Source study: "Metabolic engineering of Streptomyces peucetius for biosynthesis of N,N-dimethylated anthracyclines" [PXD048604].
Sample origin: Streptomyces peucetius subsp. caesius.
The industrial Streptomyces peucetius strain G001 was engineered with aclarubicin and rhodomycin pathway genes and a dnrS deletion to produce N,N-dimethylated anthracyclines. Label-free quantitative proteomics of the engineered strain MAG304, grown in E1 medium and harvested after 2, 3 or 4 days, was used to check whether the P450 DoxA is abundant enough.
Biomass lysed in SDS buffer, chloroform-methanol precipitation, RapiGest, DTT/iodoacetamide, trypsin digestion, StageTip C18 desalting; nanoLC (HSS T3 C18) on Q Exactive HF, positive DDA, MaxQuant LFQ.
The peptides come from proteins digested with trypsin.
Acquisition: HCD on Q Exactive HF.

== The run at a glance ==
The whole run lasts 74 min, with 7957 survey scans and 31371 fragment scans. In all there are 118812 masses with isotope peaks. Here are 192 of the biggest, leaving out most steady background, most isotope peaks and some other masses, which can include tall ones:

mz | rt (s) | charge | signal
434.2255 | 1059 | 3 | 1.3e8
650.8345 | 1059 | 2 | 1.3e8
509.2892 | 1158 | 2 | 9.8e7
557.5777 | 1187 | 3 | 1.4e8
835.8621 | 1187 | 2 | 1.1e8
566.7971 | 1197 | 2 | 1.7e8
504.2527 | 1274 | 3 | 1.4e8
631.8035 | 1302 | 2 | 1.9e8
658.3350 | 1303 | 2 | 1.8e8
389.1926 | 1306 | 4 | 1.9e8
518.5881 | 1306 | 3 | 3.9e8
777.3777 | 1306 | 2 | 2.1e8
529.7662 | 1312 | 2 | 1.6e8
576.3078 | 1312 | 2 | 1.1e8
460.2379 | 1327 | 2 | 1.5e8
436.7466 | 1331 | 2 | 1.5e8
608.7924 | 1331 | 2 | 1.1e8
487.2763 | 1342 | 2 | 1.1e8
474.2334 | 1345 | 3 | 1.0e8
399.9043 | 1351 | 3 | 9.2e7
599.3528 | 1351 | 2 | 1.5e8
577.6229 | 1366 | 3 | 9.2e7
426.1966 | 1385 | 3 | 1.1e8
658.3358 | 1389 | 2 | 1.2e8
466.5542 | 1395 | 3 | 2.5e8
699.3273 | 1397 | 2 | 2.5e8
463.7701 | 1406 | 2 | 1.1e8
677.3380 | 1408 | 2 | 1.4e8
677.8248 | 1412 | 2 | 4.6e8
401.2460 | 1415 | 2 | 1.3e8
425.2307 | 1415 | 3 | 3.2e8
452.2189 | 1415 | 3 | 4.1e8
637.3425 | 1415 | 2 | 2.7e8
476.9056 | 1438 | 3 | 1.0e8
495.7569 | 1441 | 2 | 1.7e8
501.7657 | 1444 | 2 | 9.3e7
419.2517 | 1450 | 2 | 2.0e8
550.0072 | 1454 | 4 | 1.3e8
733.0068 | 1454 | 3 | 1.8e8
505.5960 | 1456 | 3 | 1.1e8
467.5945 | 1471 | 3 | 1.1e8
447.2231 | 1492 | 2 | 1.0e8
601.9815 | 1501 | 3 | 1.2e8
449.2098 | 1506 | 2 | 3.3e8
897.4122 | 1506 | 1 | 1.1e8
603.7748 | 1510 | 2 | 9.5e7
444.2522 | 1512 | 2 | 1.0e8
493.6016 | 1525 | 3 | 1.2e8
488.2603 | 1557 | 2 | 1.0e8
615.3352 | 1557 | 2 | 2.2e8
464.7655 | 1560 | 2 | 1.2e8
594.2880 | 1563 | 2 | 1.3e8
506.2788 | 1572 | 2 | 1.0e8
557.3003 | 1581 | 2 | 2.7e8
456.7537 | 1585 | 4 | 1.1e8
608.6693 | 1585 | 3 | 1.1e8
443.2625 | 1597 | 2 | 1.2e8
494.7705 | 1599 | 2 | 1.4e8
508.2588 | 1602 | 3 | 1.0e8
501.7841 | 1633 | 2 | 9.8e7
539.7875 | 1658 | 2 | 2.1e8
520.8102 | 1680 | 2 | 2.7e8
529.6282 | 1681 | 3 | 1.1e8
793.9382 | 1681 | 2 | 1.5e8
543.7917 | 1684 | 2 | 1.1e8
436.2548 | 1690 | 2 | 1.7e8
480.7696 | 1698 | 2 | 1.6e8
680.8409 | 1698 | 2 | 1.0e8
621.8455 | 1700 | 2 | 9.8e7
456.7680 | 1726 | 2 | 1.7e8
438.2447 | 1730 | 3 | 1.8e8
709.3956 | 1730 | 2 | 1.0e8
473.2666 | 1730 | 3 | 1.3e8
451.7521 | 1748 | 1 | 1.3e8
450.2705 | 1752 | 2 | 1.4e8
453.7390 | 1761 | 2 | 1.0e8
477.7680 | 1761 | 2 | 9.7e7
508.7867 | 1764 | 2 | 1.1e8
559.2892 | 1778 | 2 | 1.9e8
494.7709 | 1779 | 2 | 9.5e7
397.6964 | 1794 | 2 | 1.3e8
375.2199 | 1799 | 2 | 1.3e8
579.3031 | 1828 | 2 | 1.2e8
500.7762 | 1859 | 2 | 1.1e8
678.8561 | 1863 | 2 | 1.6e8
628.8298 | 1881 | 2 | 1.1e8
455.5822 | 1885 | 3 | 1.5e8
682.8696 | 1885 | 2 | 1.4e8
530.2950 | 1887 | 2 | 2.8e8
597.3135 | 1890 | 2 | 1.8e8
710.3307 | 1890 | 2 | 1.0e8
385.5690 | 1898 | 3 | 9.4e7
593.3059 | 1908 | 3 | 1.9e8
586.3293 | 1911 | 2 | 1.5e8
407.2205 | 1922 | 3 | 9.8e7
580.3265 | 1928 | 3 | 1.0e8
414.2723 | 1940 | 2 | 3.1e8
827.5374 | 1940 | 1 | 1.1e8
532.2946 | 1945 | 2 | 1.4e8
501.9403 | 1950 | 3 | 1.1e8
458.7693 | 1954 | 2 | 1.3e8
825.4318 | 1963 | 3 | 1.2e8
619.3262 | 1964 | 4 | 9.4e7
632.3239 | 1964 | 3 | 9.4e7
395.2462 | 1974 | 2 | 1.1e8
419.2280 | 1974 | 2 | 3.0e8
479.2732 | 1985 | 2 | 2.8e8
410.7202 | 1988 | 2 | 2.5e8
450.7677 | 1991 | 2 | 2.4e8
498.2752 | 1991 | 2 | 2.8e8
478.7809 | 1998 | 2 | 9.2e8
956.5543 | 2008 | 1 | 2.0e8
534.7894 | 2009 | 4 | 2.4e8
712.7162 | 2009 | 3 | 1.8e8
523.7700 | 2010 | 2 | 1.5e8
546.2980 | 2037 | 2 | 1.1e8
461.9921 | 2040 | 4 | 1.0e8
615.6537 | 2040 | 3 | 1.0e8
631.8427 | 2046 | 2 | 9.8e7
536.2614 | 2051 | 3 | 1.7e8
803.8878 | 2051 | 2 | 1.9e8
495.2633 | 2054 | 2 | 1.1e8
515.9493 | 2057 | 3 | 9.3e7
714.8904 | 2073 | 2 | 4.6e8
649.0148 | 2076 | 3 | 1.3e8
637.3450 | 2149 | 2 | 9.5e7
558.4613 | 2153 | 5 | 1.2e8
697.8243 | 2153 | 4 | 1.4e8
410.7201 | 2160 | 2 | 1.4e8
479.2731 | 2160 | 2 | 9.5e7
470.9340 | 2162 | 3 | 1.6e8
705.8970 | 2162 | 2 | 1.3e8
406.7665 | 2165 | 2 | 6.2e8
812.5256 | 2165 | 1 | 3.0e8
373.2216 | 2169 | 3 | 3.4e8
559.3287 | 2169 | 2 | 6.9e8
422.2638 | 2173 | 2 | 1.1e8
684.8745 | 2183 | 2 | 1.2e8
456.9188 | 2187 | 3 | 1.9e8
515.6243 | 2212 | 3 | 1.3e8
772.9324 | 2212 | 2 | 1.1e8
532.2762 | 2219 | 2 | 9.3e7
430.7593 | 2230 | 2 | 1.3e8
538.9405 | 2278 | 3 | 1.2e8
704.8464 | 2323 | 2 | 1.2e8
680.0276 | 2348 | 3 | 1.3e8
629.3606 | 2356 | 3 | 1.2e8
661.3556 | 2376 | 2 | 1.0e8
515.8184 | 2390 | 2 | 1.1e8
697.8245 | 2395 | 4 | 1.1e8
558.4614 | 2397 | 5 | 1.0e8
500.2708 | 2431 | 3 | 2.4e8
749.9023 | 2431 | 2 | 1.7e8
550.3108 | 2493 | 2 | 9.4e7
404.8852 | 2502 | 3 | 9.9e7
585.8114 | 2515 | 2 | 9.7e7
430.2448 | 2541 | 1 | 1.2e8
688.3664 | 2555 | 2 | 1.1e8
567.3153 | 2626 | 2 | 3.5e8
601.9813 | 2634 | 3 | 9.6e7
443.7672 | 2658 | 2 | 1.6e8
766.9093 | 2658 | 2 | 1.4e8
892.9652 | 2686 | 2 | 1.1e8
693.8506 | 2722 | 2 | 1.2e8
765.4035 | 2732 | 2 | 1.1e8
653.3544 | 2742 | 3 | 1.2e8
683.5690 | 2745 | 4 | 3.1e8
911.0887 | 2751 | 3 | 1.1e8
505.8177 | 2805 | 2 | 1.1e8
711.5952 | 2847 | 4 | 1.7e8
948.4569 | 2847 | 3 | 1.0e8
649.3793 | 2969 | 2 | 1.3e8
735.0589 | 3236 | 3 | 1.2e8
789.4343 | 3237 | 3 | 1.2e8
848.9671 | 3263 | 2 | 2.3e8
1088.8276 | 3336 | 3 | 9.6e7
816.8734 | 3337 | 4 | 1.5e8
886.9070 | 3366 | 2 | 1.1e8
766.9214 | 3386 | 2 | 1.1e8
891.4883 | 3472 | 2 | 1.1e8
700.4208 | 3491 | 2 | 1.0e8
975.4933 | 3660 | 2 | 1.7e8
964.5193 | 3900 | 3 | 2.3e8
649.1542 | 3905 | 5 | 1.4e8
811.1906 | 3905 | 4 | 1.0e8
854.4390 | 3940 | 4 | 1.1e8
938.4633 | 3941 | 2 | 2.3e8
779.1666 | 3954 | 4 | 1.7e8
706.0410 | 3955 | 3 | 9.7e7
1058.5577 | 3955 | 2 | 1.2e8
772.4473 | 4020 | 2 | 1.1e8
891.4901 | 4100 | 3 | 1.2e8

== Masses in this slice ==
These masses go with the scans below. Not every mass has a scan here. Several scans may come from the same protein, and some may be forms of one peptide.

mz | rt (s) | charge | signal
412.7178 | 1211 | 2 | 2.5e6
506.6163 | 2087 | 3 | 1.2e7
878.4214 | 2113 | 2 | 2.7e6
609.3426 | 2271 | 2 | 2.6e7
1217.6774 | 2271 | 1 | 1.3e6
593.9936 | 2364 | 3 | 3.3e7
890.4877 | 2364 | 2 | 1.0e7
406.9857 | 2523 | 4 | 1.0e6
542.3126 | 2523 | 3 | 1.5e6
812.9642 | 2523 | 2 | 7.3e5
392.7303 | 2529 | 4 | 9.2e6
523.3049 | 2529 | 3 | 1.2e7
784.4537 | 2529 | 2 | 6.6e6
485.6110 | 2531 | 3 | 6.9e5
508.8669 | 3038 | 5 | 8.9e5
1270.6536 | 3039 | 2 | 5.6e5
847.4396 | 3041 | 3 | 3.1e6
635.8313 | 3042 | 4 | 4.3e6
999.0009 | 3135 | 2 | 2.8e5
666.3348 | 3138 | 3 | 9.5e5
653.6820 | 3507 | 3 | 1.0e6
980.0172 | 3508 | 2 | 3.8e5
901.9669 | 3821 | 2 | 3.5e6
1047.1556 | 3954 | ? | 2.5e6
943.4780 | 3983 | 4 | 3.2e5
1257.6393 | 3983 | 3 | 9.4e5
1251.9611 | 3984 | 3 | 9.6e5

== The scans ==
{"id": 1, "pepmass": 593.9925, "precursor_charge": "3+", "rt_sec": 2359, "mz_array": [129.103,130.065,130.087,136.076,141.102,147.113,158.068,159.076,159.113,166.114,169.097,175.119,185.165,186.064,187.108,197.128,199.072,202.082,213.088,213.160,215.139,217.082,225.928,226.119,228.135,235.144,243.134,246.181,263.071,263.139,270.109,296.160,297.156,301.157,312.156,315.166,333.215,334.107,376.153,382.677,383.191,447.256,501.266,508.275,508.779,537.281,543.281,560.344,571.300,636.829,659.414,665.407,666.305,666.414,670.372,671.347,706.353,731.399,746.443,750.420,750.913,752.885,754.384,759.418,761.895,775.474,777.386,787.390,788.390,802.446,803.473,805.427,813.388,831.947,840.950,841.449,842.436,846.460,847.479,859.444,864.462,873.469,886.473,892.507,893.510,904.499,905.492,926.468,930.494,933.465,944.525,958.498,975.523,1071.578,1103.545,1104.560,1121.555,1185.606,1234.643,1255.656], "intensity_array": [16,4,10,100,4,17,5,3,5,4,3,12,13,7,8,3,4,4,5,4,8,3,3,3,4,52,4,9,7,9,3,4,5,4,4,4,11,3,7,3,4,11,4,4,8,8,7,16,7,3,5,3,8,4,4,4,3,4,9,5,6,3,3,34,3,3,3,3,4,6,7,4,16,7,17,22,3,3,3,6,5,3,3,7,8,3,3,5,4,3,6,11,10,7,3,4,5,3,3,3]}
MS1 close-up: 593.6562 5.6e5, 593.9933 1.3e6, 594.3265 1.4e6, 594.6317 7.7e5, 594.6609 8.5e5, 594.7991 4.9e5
Best match: VYSGRLEAGTSVLNSVK
Certainty: 0.99
Annotation:
129.103,y1-H2O
130.087,y1-NH3
136.076,immonium Y
147.113,y1
159.076,internal GT
159.113,internal SV-CO
169.097,internal SV-H2O
185.165,internal VL-CO
187.108,internal SV
202.082,internal NS
213.160,internal VL
215.139,internal LE-CO
228.135,internal LN
235.144,a2
243.134,internal LE
246.181,y2
263.139,b2
297.156,internal LNS-H2O
315.166,internal LNS
333.215,y3
447.256,y4
560.344,y5
659.414,y6
746.443,y7
750.420,y15-H2O++
750.913,y15-NH3++
759.418,y15++
788.390,b7-NH3
805.427,b7
831.947,y16-H2O++
840.950,y16++
841.449,y16++ isotope
847.479,y8
859.444,b8-NH3
904.499,y9
933.465,b9
1103.545,b11-H2O
1121.555,b11

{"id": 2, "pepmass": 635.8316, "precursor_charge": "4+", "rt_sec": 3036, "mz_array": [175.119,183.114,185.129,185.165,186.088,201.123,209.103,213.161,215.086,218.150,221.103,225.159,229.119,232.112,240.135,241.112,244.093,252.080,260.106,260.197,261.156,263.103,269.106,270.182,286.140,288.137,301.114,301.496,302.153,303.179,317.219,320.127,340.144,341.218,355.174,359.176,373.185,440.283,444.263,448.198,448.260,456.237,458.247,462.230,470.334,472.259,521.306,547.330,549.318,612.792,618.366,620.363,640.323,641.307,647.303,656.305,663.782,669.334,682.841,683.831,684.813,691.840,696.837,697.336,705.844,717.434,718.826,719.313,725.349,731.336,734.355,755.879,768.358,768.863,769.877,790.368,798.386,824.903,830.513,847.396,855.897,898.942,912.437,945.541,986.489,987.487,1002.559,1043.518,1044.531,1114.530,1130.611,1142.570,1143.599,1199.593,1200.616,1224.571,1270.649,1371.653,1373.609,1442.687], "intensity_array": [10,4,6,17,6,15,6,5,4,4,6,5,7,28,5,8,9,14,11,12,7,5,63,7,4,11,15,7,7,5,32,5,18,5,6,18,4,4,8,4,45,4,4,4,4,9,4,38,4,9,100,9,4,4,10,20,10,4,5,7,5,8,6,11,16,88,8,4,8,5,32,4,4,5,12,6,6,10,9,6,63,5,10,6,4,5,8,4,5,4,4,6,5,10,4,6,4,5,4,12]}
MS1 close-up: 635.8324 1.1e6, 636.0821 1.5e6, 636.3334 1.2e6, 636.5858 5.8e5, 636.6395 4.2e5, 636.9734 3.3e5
Best match: MHANKREEIDSVGAGDIVAVMGLK
Certainty: 0.99
Annotation:
185.165,internal IV-CO
186.088,internal AN
201.123,internal ID-CO
209.103,internal HA
213.161,internal IV
229.119,internal ID
241.112,a2
244.093,internal AGD
260.197,y2
269.106,b2
270.182,internal VAV
286.140,internal GDI
288.137,internal VMG
301.114,internal GAGD
302.153,internal AVM
317.219,y3
340.144,b3
359.176,internal AVMG
448.260,y4
547.330,y5
612.792,b10++
618.366,y6
647.303,b11-H2O++
656.305,b11++
696.837,b12-H2O++
697.336,b12-NH3++
705.844,b12++
717.434,y7
725.349,b13-H2O++
734.355,b13++
769.877,b14++
798.386,b15++
830.513,y8
847.396,b16-NH3++
855.897,b16++
912.437,b17++
945.541,y9
1002.559,y10
1130.611,y12
1224.571,b10
1270.649,p++

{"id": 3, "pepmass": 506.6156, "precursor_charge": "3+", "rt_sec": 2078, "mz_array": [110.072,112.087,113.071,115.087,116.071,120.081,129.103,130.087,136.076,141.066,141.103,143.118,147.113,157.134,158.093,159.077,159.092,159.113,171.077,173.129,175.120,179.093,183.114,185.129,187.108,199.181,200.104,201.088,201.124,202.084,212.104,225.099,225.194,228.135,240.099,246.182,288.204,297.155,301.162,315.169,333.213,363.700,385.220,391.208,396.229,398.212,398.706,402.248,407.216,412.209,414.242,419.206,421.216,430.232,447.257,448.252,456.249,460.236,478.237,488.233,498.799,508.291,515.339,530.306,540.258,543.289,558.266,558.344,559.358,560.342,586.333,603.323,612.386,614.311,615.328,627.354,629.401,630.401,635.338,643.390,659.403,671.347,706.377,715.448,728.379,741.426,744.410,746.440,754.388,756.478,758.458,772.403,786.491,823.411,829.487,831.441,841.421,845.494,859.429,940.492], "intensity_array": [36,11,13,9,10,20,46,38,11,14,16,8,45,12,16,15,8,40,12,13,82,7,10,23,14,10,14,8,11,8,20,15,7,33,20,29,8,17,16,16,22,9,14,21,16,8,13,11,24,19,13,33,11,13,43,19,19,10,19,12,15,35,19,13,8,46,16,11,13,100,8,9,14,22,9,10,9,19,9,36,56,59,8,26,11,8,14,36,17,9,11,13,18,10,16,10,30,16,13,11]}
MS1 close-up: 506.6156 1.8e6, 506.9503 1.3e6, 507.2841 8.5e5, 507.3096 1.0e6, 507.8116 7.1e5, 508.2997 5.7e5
Against scan 1, this peptide measures about 262.13 Da lighter. Recurring here: scan 1's y1, y2, y3, y4, y5, y6 and y7. Shifted by that mass: scan 1's b7 to 543.289 (b5 here), b9 to 671.347 (b7 here), b11 to 859.429 (b9 here).
Best match: SGRLEAGTSVLNSVK
Certainty: 0.99
Annotation:
112.087,immonium R-NH3
129.103,y1-H2O
130.087,y1-NH3
147.113,y1
246.182,y2
297.155,internal LNS-H2O
301.162,b3
315.169,internal LNS
333.213,y3
396.229,b4-H2O
414.242,b4
421.216,b9-H2O++
430.232,y4-NH3
447.257,y4
543.289,b5
560.342,y5
659.403,y6
671.347,b7
746.440,y7
754.388,b8-H2O
772.403,b8
829.487,y8-H2O
841.421,b9-H2O
859.429,b9
940.492,b10-H2O

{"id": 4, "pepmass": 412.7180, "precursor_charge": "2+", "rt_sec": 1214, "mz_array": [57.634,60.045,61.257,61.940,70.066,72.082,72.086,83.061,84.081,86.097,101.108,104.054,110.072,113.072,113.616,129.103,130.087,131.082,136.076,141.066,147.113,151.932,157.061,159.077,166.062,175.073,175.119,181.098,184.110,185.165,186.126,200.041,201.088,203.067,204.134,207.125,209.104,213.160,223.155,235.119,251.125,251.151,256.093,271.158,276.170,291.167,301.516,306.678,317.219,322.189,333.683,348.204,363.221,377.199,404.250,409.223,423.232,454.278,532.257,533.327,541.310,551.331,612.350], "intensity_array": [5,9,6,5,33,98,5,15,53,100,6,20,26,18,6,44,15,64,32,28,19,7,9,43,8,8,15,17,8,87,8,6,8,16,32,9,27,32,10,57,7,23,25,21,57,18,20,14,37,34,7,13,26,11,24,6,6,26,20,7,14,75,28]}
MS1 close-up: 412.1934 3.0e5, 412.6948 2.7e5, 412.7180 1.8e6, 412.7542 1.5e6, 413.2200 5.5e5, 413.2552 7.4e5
Best match: ASDPHLGK
Certainty: 0.99
Annotation:
60.045,immonium S
70.066,immonium P
84.081,immonium K-NH3
86.097,immonium L/I
101.108,immonium K
110.072,immonium H
129.103,y1-H2O
130.087,y1-NH3
131.082,a2
141.066,b2-H2O
147.113,y1
159.077,b2
186.126,y2-H2O
204.134,y2
256.093,b3-H2O
276.170,y5++
317.219,y3
333.683,y6++
348.204,internal PHL
377.199,y7++
454.278,y4
551.331,y5

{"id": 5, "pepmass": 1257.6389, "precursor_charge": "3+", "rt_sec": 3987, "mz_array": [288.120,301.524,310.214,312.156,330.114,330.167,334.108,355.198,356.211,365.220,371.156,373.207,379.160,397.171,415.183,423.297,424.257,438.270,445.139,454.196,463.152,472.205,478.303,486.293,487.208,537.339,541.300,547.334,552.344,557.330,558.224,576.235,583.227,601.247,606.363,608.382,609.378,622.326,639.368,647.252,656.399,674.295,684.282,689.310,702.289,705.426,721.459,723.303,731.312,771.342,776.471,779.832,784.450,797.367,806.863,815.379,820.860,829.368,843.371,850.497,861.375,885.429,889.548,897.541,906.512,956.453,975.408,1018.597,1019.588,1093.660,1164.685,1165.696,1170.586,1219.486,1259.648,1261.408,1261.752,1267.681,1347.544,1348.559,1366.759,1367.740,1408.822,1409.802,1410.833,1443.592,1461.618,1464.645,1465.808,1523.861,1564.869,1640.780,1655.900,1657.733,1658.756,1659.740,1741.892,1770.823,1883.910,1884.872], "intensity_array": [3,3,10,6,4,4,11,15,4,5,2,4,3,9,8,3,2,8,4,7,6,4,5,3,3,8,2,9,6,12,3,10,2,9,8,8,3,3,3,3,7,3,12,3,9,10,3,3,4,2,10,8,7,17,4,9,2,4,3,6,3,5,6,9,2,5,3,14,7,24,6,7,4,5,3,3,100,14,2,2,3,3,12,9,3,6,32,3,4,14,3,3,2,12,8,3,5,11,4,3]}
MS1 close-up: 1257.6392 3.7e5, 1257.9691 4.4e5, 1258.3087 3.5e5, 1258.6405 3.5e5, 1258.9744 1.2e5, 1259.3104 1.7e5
Best match: QTTTGETLC(+57.02)DEKNPVILESMDFPAPVIQVAIEPK
Certainty: 0.90
Annotation:
288.120,internal TGE
310.214,internal PVI
312.156,internal LES-H2O
330.167,internal LES
334.108,internal SMD
355.198,y3-H2O
365.220,internal PAPV
373.207,y3
415.183,b4-NH3
423.297,internal PVIL
424.257,internal NPVI
438.270,internal PVIQ
463.152,internal ESMD
472.205,b5-NH3
478.303,internal PAPVI
486.293,y4
537.339,internal PVIQV
547.334,y10++
557.330,y5
601.247,b6-NH3
606.363,internal PAPVIQ
639.368,y6-NH3
656.399,y6
674.295,b12-NH3++
702.289,b7-NH3
731.312,b13-NH3++
779.832,b14-NH3++
784.450,y7
815.379,b8-NH3
829.368,b15-NH3++
885.429,b16-H2O++
897.541,y8
975.408,b9-NH3
1093.660,y10
1219.486,b11-NH3
1261.752,y12
1408.822,y13
1461.618,b13-NH3
1523.861,y14
1657.733,b15-NH3
1770.823,b16-NH3
1883.910,b17-NH3

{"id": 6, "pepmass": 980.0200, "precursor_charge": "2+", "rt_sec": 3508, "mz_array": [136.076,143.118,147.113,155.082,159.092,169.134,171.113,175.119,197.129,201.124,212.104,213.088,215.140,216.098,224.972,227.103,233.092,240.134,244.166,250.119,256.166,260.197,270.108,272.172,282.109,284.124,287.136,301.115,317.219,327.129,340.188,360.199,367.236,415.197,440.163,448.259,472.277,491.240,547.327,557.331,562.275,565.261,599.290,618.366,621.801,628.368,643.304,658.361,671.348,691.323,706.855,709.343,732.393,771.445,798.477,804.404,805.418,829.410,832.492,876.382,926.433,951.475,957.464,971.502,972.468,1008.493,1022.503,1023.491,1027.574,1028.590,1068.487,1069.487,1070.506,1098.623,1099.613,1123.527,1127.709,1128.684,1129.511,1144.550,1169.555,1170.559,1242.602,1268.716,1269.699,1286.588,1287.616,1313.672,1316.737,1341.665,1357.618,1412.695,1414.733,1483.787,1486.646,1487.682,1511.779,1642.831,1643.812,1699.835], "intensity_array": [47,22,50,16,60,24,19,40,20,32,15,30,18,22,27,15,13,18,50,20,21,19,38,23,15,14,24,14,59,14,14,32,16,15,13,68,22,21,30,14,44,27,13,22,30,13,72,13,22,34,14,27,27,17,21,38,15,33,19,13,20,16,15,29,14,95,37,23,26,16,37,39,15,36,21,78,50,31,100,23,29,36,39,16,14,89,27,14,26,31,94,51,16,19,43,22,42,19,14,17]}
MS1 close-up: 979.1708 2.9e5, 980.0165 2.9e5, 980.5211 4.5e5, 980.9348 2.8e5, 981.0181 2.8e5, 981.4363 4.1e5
Relative to scan 2, this peptide measures about 581.27 Da lighter. The peaks in common include that scan's y2, y3, y4, y5 and y6. Moved by the same mass, divided by the ion's charge: scan 2's b10 to 643.304 (b5 here), b16++ to 565.261 (b11++ here), b17++ to 621.801 (b12++ here).
Best match: REEIDSVGAGDIVAVMGLK
Certainty: 0.99
Annotation:
147.113,y1
260.197,y2
301.115,internal GAGD
317.219,y3
415.197,b3
448.259,y4
547.327,y5
565.261,b11++
618.366,y6
621.801,b12++
643.304,b5
671.348,b13++
706.855,b14++
829.410,b7
957.464,b9
971.502,p-NH3++
1129.511,b11
1242.602,b12
1313.672,a13
1316.737,y14
1341.665,b13
1412.695,b14
1414.733,y15-NH3
1483.787,a15
1511.779,b15
1642.831,b16
1699.835,b17

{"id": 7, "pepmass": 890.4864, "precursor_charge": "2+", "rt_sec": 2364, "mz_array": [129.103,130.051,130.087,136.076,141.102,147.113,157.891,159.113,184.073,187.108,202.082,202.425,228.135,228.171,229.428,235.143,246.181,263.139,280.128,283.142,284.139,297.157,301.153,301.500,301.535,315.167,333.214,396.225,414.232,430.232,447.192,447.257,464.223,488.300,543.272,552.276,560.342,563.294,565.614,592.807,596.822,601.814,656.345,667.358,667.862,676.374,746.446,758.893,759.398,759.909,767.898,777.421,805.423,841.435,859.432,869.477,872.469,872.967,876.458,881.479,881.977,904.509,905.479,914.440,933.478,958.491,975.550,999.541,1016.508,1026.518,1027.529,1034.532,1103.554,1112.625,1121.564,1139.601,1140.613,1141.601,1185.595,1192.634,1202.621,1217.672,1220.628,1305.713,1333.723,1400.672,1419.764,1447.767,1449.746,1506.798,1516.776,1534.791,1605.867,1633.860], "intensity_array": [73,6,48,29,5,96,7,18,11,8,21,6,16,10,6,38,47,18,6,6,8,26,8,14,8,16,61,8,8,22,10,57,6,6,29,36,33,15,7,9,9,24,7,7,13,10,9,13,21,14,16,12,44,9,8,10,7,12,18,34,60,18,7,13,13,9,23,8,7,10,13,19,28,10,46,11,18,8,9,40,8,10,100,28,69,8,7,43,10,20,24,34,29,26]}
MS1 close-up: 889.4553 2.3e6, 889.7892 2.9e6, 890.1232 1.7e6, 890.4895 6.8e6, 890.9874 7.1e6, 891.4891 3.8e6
Same neutral mass as scan 1, in a different charge state and at about the same time. The peaks in common include that scan's b11, y1, y2, y3, y4, y5, y7 and y9.
Best match: VYSGRLEAGTSVLNSVK
Certainty: 0.99
Annotation:
129.103,y1-H2O
130.087,y1-NH3
136.076,immonium Y
147.113,y1
159.113,internal SV-CO
184.073,internal NS-H2O
187.108,internal SV
202.082,internal NS
228.135,internal LN
228.171,y2-H2O
235.143,a2
246.181,y2
263.139,b2
283.142,internal NSV-H2O
297.157,internal LNS-H2O
301.153,internal NSV
315.167,internal LNS
333.214,y3
430.232,y4-NH3
447.257,y4
464.223,internal YSGR
552.276,b11-H2O++
560.342,y5
563.294,b5
601.814,b12-H2O++
667.358,b13++
676.374,b6
746.446,y7
758.893,b15-H2O++
759.398,b15-H2O++ isotope
767.898,b15++
777.421,a7
805.423,b7
859.432,b8-NH3
876.458,b8
881.479,p-H2O++
881.977,p-NH3++
904.509,y9
905.479,a9
933.478,b9
975.550,y10
1016.508,b10-H2O
1034.532,b10
1103.554,b11-H2O
1121.564,b11
1192.634,a12
1202.621,b12-H2O
1217.672,y12
1220.628,b12
1305.713,a13
1333.723,b13
1419.764,a14
1447.767,b14
1506.798,a15
1516.776,b15-H2O
1534.791,b15
1605.867,a16
1633.860,b16

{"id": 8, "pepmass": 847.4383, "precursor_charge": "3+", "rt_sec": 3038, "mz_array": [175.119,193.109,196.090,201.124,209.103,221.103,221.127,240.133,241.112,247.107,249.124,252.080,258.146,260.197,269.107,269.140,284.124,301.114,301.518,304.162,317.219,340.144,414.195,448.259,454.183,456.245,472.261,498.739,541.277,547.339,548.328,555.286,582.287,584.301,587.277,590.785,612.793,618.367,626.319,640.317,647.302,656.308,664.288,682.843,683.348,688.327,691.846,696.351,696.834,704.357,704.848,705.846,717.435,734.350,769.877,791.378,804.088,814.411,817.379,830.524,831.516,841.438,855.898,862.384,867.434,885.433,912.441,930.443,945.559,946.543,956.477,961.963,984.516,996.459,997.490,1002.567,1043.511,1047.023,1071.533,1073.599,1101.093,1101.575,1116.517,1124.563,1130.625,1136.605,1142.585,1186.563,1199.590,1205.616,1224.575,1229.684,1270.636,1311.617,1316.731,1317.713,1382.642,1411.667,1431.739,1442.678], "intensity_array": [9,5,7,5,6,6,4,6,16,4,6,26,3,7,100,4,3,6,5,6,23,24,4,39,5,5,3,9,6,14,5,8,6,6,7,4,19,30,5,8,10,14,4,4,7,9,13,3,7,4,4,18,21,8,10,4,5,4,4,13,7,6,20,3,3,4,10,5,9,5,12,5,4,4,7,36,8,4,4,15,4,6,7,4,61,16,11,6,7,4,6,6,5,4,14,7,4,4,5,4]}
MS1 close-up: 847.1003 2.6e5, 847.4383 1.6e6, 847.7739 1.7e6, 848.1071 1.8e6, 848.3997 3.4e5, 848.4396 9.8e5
Same neutral mass as scan 2, at another charge and at about the same time. Shared peaks include that scan's y3, y4, y6, y7, y8, y9, y10 and y12.
Best match: MHANKREEIDSVGAGDIVAVMGLK
Certainty: 0.99
Annotation:
209.103,internal HA
241.112,a2
260.197,y2
269.107,b2
301.114,internal GAGD
317.219,y3
340.144,b3
448.259,y4
454.183,b4
498.739,b8++
555.286,b9++
582.287,b5
612.793,b10++
618.367,y6
647.302,b11-H2O++
656.308,b11++
696.834,b12-H2O++
705.846,b12++
717.435,y7
734.350,b13++
769.877,b14++
830.524,y8
841.438,p-H2O+++
855.898,b16++
867.434,b7
912.441,b17++
945.559,y9
961.963,b18++
996.459,b8
997.490,b19++
1002.567,y10
1047.023,b20++
1073.599,y11
1101.093,y21++
1130.625,y12
1136.605,y22++
1224.575,b10
1229.684,y13
1311.617,b11
1316.731,y14
1431.739,y15

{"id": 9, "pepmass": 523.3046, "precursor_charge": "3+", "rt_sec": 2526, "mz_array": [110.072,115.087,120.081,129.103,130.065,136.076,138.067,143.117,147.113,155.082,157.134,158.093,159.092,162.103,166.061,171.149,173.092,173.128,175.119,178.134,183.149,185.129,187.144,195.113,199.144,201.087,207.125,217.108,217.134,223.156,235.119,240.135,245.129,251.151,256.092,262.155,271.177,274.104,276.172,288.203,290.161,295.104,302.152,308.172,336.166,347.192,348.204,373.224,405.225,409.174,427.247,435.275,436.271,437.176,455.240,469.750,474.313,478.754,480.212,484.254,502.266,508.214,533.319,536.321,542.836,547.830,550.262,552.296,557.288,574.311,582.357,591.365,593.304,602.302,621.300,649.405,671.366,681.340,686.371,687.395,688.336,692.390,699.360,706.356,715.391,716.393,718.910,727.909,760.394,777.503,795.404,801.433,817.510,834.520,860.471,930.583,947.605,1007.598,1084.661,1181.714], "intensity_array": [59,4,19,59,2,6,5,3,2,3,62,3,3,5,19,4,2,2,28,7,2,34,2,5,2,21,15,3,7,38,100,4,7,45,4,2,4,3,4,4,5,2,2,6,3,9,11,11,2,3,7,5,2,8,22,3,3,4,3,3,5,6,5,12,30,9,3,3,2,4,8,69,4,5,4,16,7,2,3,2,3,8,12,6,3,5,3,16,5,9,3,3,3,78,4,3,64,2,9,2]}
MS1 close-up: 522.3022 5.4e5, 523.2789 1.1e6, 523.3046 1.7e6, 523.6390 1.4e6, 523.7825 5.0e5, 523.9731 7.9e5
Best match: IASDPHLGKLTFIR
Certainty: 0.99
Annotation:
110.072,immonium H
120.081,immonium F
157.134,a2
158.093,y1-NH3
175.119,y1
185.129,b2
207.125,internal PH-CO
235.119,internal PH
256.092,internal ASD-H2O
271.177,y2-NH3
274.104,internal ASD
288.203,y2
302.152,b6-H2O++
348.204,internal PHL
405.225,internal PHLG
435.275,y3
437.176,internal SDPH
533.319,internal PHLGK
536.321,y4
542.836,y9++
582.357,y10-H2O++
591.365,y10++
593.304,a6
621.300,b6
649.405,y5
692.390,y12++
718.910,y13-H2O++
727.909,y13++
777.503,y6
834.520,y7
930.583,y8-NH3
947.605,y8
1084.661,y9
1181.714,y10
Further peaks fit a co-eluting peptide: HLGFPFKEA, charge 2, m/z 523.28; its peaks: b2 251.151, b3 308.172, y3 347.192, b4 455.240, b5 552.296, b6 699.360, y7 795.404

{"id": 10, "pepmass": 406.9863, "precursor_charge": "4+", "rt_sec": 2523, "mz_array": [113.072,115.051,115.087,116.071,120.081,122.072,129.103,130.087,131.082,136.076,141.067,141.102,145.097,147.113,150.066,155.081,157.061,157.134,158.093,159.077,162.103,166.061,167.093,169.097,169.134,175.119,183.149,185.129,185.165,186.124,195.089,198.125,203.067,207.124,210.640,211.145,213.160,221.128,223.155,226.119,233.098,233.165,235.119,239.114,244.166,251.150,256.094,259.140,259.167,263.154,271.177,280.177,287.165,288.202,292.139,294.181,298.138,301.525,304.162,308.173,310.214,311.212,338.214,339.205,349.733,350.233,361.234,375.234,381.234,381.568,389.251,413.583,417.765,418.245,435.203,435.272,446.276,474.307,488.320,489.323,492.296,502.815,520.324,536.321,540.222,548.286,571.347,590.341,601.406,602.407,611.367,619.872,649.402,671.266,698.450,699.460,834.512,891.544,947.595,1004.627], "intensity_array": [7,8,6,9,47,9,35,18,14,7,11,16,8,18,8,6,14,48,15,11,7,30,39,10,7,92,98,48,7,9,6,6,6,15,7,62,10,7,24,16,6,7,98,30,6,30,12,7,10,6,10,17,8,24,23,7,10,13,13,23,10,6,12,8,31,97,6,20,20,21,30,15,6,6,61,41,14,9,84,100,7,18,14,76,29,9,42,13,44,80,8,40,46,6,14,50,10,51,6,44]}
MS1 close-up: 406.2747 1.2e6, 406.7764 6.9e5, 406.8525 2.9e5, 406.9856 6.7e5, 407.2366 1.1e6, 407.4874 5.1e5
Relative to scan 9, this peptide measures about 57.02 Da heavier. Recurring here: scan 9's b2, y1, y2, y3, y4 and y5. Shifted by that mass, divided by the ion's charge: scan 9's y6 to 834.512, y7 to 891.544, y8 to 1004.627, y9++ to 571.347, y10++ to 619.872.
Best match: IASDPHLGK(+57.02)LTFIR
Certainty: 0.90
Annotation:
120.081,immonium F
157.134,a2
158.093,y1-NH3
175.119,y1
185.129,b2
244.166,a3
271.177,y2-NH3
288.202,y2
308.173,internal HLG
381.234,y9+++
381.568,y9+++ isotope
413.583,y10+++
417.765,y6++
418.245,y3-NH3
435.272,y3
446.276,y7++
502.815,y8++
536.321,y4
571.347,y9++
590.341,internal PHLGK(+57.02)
619.872,y10++
649.402,y5
834.512,y6
891.544,y7
1004.627,y8

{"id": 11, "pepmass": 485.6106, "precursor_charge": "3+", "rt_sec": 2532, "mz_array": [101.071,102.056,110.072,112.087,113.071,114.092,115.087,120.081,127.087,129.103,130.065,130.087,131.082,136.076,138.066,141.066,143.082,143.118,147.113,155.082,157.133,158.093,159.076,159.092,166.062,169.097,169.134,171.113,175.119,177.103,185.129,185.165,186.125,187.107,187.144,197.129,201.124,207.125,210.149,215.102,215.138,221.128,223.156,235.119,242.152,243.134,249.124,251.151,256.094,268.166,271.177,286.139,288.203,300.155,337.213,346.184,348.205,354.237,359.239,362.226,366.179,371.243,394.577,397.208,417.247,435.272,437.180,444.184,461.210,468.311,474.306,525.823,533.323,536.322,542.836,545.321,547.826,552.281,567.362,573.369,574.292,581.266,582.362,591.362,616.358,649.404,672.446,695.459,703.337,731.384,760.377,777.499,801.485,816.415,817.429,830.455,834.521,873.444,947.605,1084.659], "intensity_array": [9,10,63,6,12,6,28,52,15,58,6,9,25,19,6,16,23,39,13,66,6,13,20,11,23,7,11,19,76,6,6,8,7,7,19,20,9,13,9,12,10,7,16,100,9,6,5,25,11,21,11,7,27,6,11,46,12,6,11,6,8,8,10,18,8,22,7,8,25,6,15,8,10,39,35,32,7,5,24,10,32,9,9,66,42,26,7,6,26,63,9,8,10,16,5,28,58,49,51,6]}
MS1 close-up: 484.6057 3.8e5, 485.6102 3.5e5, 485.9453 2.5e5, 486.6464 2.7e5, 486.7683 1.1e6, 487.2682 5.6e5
Relative to scan 9, the neutral mass is about 113.08 Da lighter. The two peak together, so the shorter may have broken off the longer in the ion source. Recurring here: scan 9's y4, y5, y6, y7, y8, y9, y9++ and y10++.
Best match: ASDPHLGKLTFIR
Certainty: 0.99
Annotation:
110.072,immonium H
112.087,immonium R-NH3
120.081,immonium F
131.082,a2
141.066,b2-H2O
158.093,y1-NH3
159.076,b2
175.119,y1
256.094,b3-H2O
271.177,y2-NH3
288.203,y2
348.205,internal PHL
394.577,y10+++
435.272,y3
437.180,internal SDPH
474.306,y8++
533.323,internal PHLGK
536.322,y4
542.836,y9++
582.362,y10-H2O++
591.362,y10++
649.404,y5
777.499,y6
834.521,y7
947.605,y8
1084.659,y9

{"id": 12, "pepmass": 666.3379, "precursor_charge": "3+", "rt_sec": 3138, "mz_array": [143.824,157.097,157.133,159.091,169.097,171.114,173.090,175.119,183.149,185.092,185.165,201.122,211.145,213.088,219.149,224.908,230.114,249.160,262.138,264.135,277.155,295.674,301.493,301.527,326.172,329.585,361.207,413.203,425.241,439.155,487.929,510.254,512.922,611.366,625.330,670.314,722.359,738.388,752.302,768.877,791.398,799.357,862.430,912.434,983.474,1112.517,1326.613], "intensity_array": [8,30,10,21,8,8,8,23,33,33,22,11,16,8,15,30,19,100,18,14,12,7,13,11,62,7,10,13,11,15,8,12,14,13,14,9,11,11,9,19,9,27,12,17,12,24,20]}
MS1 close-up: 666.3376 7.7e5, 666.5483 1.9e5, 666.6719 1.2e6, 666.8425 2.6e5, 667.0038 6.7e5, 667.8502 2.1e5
Best match: YLPSPLDVEAIEGHDVKD
Certainty: 0.99
Annotation:
249.160,a2
262.138,y2
277.155,b2
326.172,internal PLD
361.207,y3
413.203,internal SPLD
425.241,internal PLDV
439.155,internal EGHD
510.254,internal PSPLD
670.314,y6
768.877,y14++
799.357,y7
912.434,y8
983.474,y9
1112.517,y10
1326.613,y12

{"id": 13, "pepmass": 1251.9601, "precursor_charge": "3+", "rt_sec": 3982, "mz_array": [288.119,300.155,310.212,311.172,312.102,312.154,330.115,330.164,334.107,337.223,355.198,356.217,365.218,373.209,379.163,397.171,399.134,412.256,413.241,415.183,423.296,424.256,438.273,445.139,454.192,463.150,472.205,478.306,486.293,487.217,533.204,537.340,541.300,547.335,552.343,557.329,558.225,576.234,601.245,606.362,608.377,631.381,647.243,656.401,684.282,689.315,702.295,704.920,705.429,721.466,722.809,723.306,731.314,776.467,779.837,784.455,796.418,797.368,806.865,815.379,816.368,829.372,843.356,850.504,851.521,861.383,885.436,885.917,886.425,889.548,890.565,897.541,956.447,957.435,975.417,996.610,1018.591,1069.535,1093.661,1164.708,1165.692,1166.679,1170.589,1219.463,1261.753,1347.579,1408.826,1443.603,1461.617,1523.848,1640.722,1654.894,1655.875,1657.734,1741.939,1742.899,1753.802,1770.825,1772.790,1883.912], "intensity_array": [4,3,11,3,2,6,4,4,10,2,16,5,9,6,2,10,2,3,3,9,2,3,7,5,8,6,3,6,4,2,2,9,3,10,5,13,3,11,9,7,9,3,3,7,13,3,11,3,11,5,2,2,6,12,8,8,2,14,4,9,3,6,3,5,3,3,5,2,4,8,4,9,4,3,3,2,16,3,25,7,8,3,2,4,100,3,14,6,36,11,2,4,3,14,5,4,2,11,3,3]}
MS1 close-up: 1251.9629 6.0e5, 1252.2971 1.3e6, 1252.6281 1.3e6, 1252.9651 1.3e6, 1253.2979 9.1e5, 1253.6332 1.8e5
Against scan 5, the neutral mass is about 17.04 Da lighter. The peaks in common include scan 5's y6, y7, y8, y10, y10++, y12, y13 and y14.
Best match: (-17.03)-QTTTGETLC(+57.02)DEKNPVILESMDFPAPVIQVAIEPK
Certainty: 0.99
Annotation:
288.119,internal TGE
310.212,internal PVI
311.172,internal NPV
312.154,internal LES-H2O
330.164,internal LES
334.107,internal SMD
355.198,y3-H2O
356.217,internal ILE
365.218,internal PAPV
373.209,y3
397.171,b4-H2O
412.256,internal IQVA
413.241,internal VAIE
415.183,b4
423.296,internal PVIL
424.256,internal NPVI
438.273,internal PVIQ
454.192,b5-H2O
463.150,internal ESMD
472.205,b5
478.306,internal PAPVI
486.293,y4
487.217,internal DEKN
533.204,internal C(+57.02)DEK
537.340,internal PVIQV
547.335,y10++
552.343,internal PVILE
557.329,y5
601.245,b6
606.362,internal PAPVIQ
608.377,internal PVIQVA
631.381,y12++
656.401,y6
684.282,b7-H2O
702.295,b7
704.920,y13++
722.809,b13-NH3++
723.306,b13-NH3++ isotope
731.314,b13++
779.837,b14++
784.455,y7
797.368,b8-H2O
815.379,b8
829.372,b15++
885.917,b16++
886.425,b16++ isotope
897.541,y8
975.417,b9
996.610,y9
1093.661,y10
1164.708,y11
1261.753,y12
1347.579,b12
1408.826,y13
1443.603,b13-H2O
1461.617,b13
1523.848,y14
1640.722,b15-NH3
1654.894,y15
1657.734,b15
1741.939,y16
1753.802,b16-NH3
1770.825,b16
1883.912,b17

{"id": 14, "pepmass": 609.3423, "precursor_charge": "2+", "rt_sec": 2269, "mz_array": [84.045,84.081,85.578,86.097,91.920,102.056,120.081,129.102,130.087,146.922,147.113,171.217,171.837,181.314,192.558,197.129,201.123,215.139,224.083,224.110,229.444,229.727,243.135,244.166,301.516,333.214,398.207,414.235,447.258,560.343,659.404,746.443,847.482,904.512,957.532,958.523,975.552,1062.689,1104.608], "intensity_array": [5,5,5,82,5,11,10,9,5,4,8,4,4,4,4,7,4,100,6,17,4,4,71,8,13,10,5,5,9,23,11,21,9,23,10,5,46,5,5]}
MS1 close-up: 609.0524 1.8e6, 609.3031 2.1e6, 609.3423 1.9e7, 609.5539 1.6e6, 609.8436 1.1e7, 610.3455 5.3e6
Against scan 3, this peptide measures about 300.15 Da lighter. Shared peaks include that scan's y1, y3, y4, y5, y6 and y7. Shifted by that mass: that scan's b5 to 243.135 (b2 here).
Best match: LEAGTSVLNSVK
Certainty: 0.99
Annotation:
84.045,immonium E-H2O
84.081,immonium K-NH3
86.097,immonium L/I
102.056,immonium E
129.102,y1-H2O
130.087,y1-NH3
147.113,y1
215.139,a2
243.135,b2
333.214,y3
414.235,internal SVLN
447.258,y4
560.343,y5
659.404,y6
746.443,y7
847.482,y8
904.512,y9
957.532,y10-H2O
958.523,y10-NH3
975.552,y10

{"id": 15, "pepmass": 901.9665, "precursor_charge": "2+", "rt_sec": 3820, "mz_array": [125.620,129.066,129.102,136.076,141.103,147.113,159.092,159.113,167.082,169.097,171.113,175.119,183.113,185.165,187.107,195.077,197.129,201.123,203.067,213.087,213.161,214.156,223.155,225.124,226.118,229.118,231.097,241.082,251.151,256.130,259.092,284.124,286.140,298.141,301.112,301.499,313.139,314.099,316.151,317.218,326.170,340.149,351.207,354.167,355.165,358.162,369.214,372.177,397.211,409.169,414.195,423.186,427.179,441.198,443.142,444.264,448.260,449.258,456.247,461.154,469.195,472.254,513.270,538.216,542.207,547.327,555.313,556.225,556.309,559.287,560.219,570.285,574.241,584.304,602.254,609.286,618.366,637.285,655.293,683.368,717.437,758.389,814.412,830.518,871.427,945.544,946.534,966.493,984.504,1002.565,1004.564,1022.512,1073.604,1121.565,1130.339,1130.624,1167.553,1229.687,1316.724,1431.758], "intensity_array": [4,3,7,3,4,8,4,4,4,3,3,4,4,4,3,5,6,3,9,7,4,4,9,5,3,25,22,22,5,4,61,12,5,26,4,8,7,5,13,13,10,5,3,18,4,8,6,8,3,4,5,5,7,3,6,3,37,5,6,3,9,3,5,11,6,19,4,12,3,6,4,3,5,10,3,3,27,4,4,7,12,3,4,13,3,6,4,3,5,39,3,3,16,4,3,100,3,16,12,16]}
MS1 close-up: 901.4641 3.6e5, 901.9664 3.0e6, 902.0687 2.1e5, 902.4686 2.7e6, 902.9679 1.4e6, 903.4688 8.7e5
Compared with scan 6, this peptide measures about 156.11 Da lighter. Recurring here: that scan's y1, y3, y4, y5, y6 and y14. Shifted by that mass: that scan's b3 to 259.092 (b2 here).
Best match: EEIDSVGAGDIVAVMGLK
Certainty: 0.99
Annotation:
129.066,internal GA
129.102,y1-H2O
147.113,y1
159.113,internal SV-CO
169.097,internal SV-H2O
171.113,internal VA
185.165,internal IV-CO
187.107,internal SV
201.123,internal ID-CO
203.067,internal DS
213.161,internal IV
229.118,internal ID
231.097,a2
241.082,b2-H2O
259.092,b2
286.140,internal GDI
298.141,internal IDS-H2O
316.151,internal IDS
317.218,y3
340.149,internal EID-H2O
354.167,b3-H2O
358.162,internal EID
372.177,b3
448.260,y4
469.195,b4-H2O
547.327,y5
556.225,b5-H2O
574.241,b5
618.366,y6
655.293,b6-H2O
717.437,y7
830.518,y8
945.544,y9
1002.565,y10
1073.604,y11
1130.624,y12
1167.553,b12-H2O
1229.687,y13
1316.724,y14
1431.758,y15

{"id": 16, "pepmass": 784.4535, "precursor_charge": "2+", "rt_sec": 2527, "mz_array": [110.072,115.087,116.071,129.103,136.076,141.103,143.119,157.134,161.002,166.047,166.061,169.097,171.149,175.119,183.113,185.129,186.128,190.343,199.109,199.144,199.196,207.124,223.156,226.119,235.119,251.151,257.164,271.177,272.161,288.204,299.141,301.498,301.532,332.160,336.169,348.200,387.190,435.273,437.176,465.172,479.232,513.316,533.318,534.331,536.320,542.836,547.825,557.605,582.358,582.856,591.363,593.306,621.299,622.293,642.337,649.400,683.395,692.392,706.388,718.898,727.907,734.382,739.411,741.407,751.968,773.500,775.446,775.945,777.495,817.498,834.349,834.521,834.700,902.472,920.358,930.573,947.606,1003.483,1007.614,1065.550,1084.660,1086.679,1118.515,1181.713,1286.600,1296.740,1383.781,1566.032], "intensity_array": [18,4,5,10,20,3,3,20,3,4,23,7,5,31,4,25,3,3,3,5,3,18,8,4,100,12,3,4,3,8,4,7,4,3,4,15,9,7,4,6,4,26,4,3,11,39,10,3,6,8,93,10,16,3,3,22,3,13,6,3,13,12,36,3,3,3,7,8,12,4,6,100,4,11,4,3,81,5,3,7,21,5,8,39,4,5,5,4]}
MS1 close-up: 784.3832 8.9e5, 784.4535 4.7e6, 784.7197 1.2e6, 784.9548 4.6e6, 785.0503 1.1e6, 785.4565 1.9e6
The same neutral mass as scan 9, at another charge and at about the same time. Shared peaks include that scan's y7, y8, y9, y9++, y10, y10++, y12++ and y13++.
Best match: IASDPHLGKLTFIR
Certainty: 0.99
Annotation:
110.072,immonium H
157.134,a2
175.119,y1
185.129,b2
207.124,internal PH-CO
223.156,internal HL-CO
235.119,internal PH
251.151,internal HL
271.177,y2-NH3
272.161,b3
288.204,y2
387.190,b4
435.273,y3
437.176,internal SDPH
533.318,internal PHLGK
536.320,y4
542.836,y9++
582.358,y10-H2O++
582.856,y10-NH3++
591.363,y10++
593.306,a6
621.299,b6
649.400,y5
683.395,y12-H2O++
692.392,y12++
706.388,a7
718.898,y13-H2O++
727.907,y13++
734.382,b7
775.446,p-H2O++
775.945,p-NH3++
777.495,y6
817.498,y7-NH3
834.521,y7
902.472,b9-NH3
930.573,y8-NH3
947.606,y8
1084.660,y9
1181.713,y10
1296.740,y11
1383.781,y12

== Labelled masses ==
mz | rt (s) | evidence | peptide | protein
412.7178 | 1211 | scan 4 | ASDPHLGK | fusA
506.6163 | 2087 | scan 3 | SGRLEAGTSVLNSVK | fusA
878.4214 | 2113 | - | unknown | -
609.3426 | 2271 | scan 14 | LEAGTSVLNSVK | fusA
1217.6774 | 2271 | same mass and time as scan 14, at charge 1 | LEAGTSVLNSVK | fusA
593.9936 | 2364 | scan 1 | VYSGRLEAGTSVLNSVK | fusA
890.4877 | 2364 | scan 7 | VYSGRLEAGTSVLNSVK | fusA
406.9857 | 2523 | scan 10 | IASDPHLGK(+57.02)LTFIR | fusA
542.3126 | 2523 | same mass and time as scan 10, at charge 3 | IASDPHLGK(+57.02)LTFIR | fusA
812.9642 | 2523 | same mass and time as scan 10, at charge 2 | IASDPHLGK(+57.02)LTFIR | fusA
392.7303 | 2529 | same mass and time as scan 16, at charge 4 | IASDPHLGKLTFIR | fusA
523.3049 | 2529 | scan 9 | IASDPHLGKLTFIR | fusA
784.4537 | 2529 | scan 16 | IASDPHLGKLTFIR | fusA
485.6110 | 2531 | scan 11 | ASDPHLGKLTFIR | fusA
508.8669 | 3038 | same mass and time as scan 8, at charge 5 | MHANKREEIDSVGAGDIVAVMGLK | fusA
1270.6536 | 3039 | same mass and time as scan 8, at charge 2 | MHANKREEIDSVGAGDIVAVMGLK | fusA
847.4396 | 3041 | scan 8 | MHANKREEIDSVGAGDIVAVMGLK | fusA
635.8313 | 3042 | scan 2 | MHANKREEIDSVGAGDIVAVMGLK | fusA
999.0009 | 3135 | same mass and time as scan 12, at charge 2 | YLPSPLDVEAIEGHDVKD | fusA
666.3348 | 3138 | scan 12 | YLPSPLDVEAIEGHDVKD | fusA
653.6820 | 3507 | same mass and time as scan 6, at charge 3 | REEIDSVGAGDIVAVMGLK | fusA
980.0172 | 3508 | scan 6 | REEIDSVGAGDIVAVMGLK | fusA
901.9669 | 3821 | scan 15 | EEIDSVGAGDIVAVMGLK | fusA
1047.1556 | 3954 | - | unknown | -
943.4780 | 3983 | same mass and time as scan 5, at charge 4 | QTTTGETLC(+57.02)DEKNPVILESMDFPAPVIQVAIEPK | fusA
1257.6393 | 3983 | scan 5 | QTTTGETLC(+57.02)DEKNPVILESMDFPAPVIQVAIEPK | fusA
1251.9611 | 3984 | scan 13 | (-17.03)-QTTTGETLC(+57.02)DEKNPVILESMDFPAPVIQVAIEPK | fusA

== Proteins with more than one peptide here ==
- Scans 1, 2, 3, 4, 5, 6, 7, 8, 9, 10, 11, 12, 13, 14, 15 and 16: 11 peptides of Elongation factor G (fusA, A0ABY6IAE1). These scans cover residues 290-307, 329-359 and 371-428 of its 708 residues.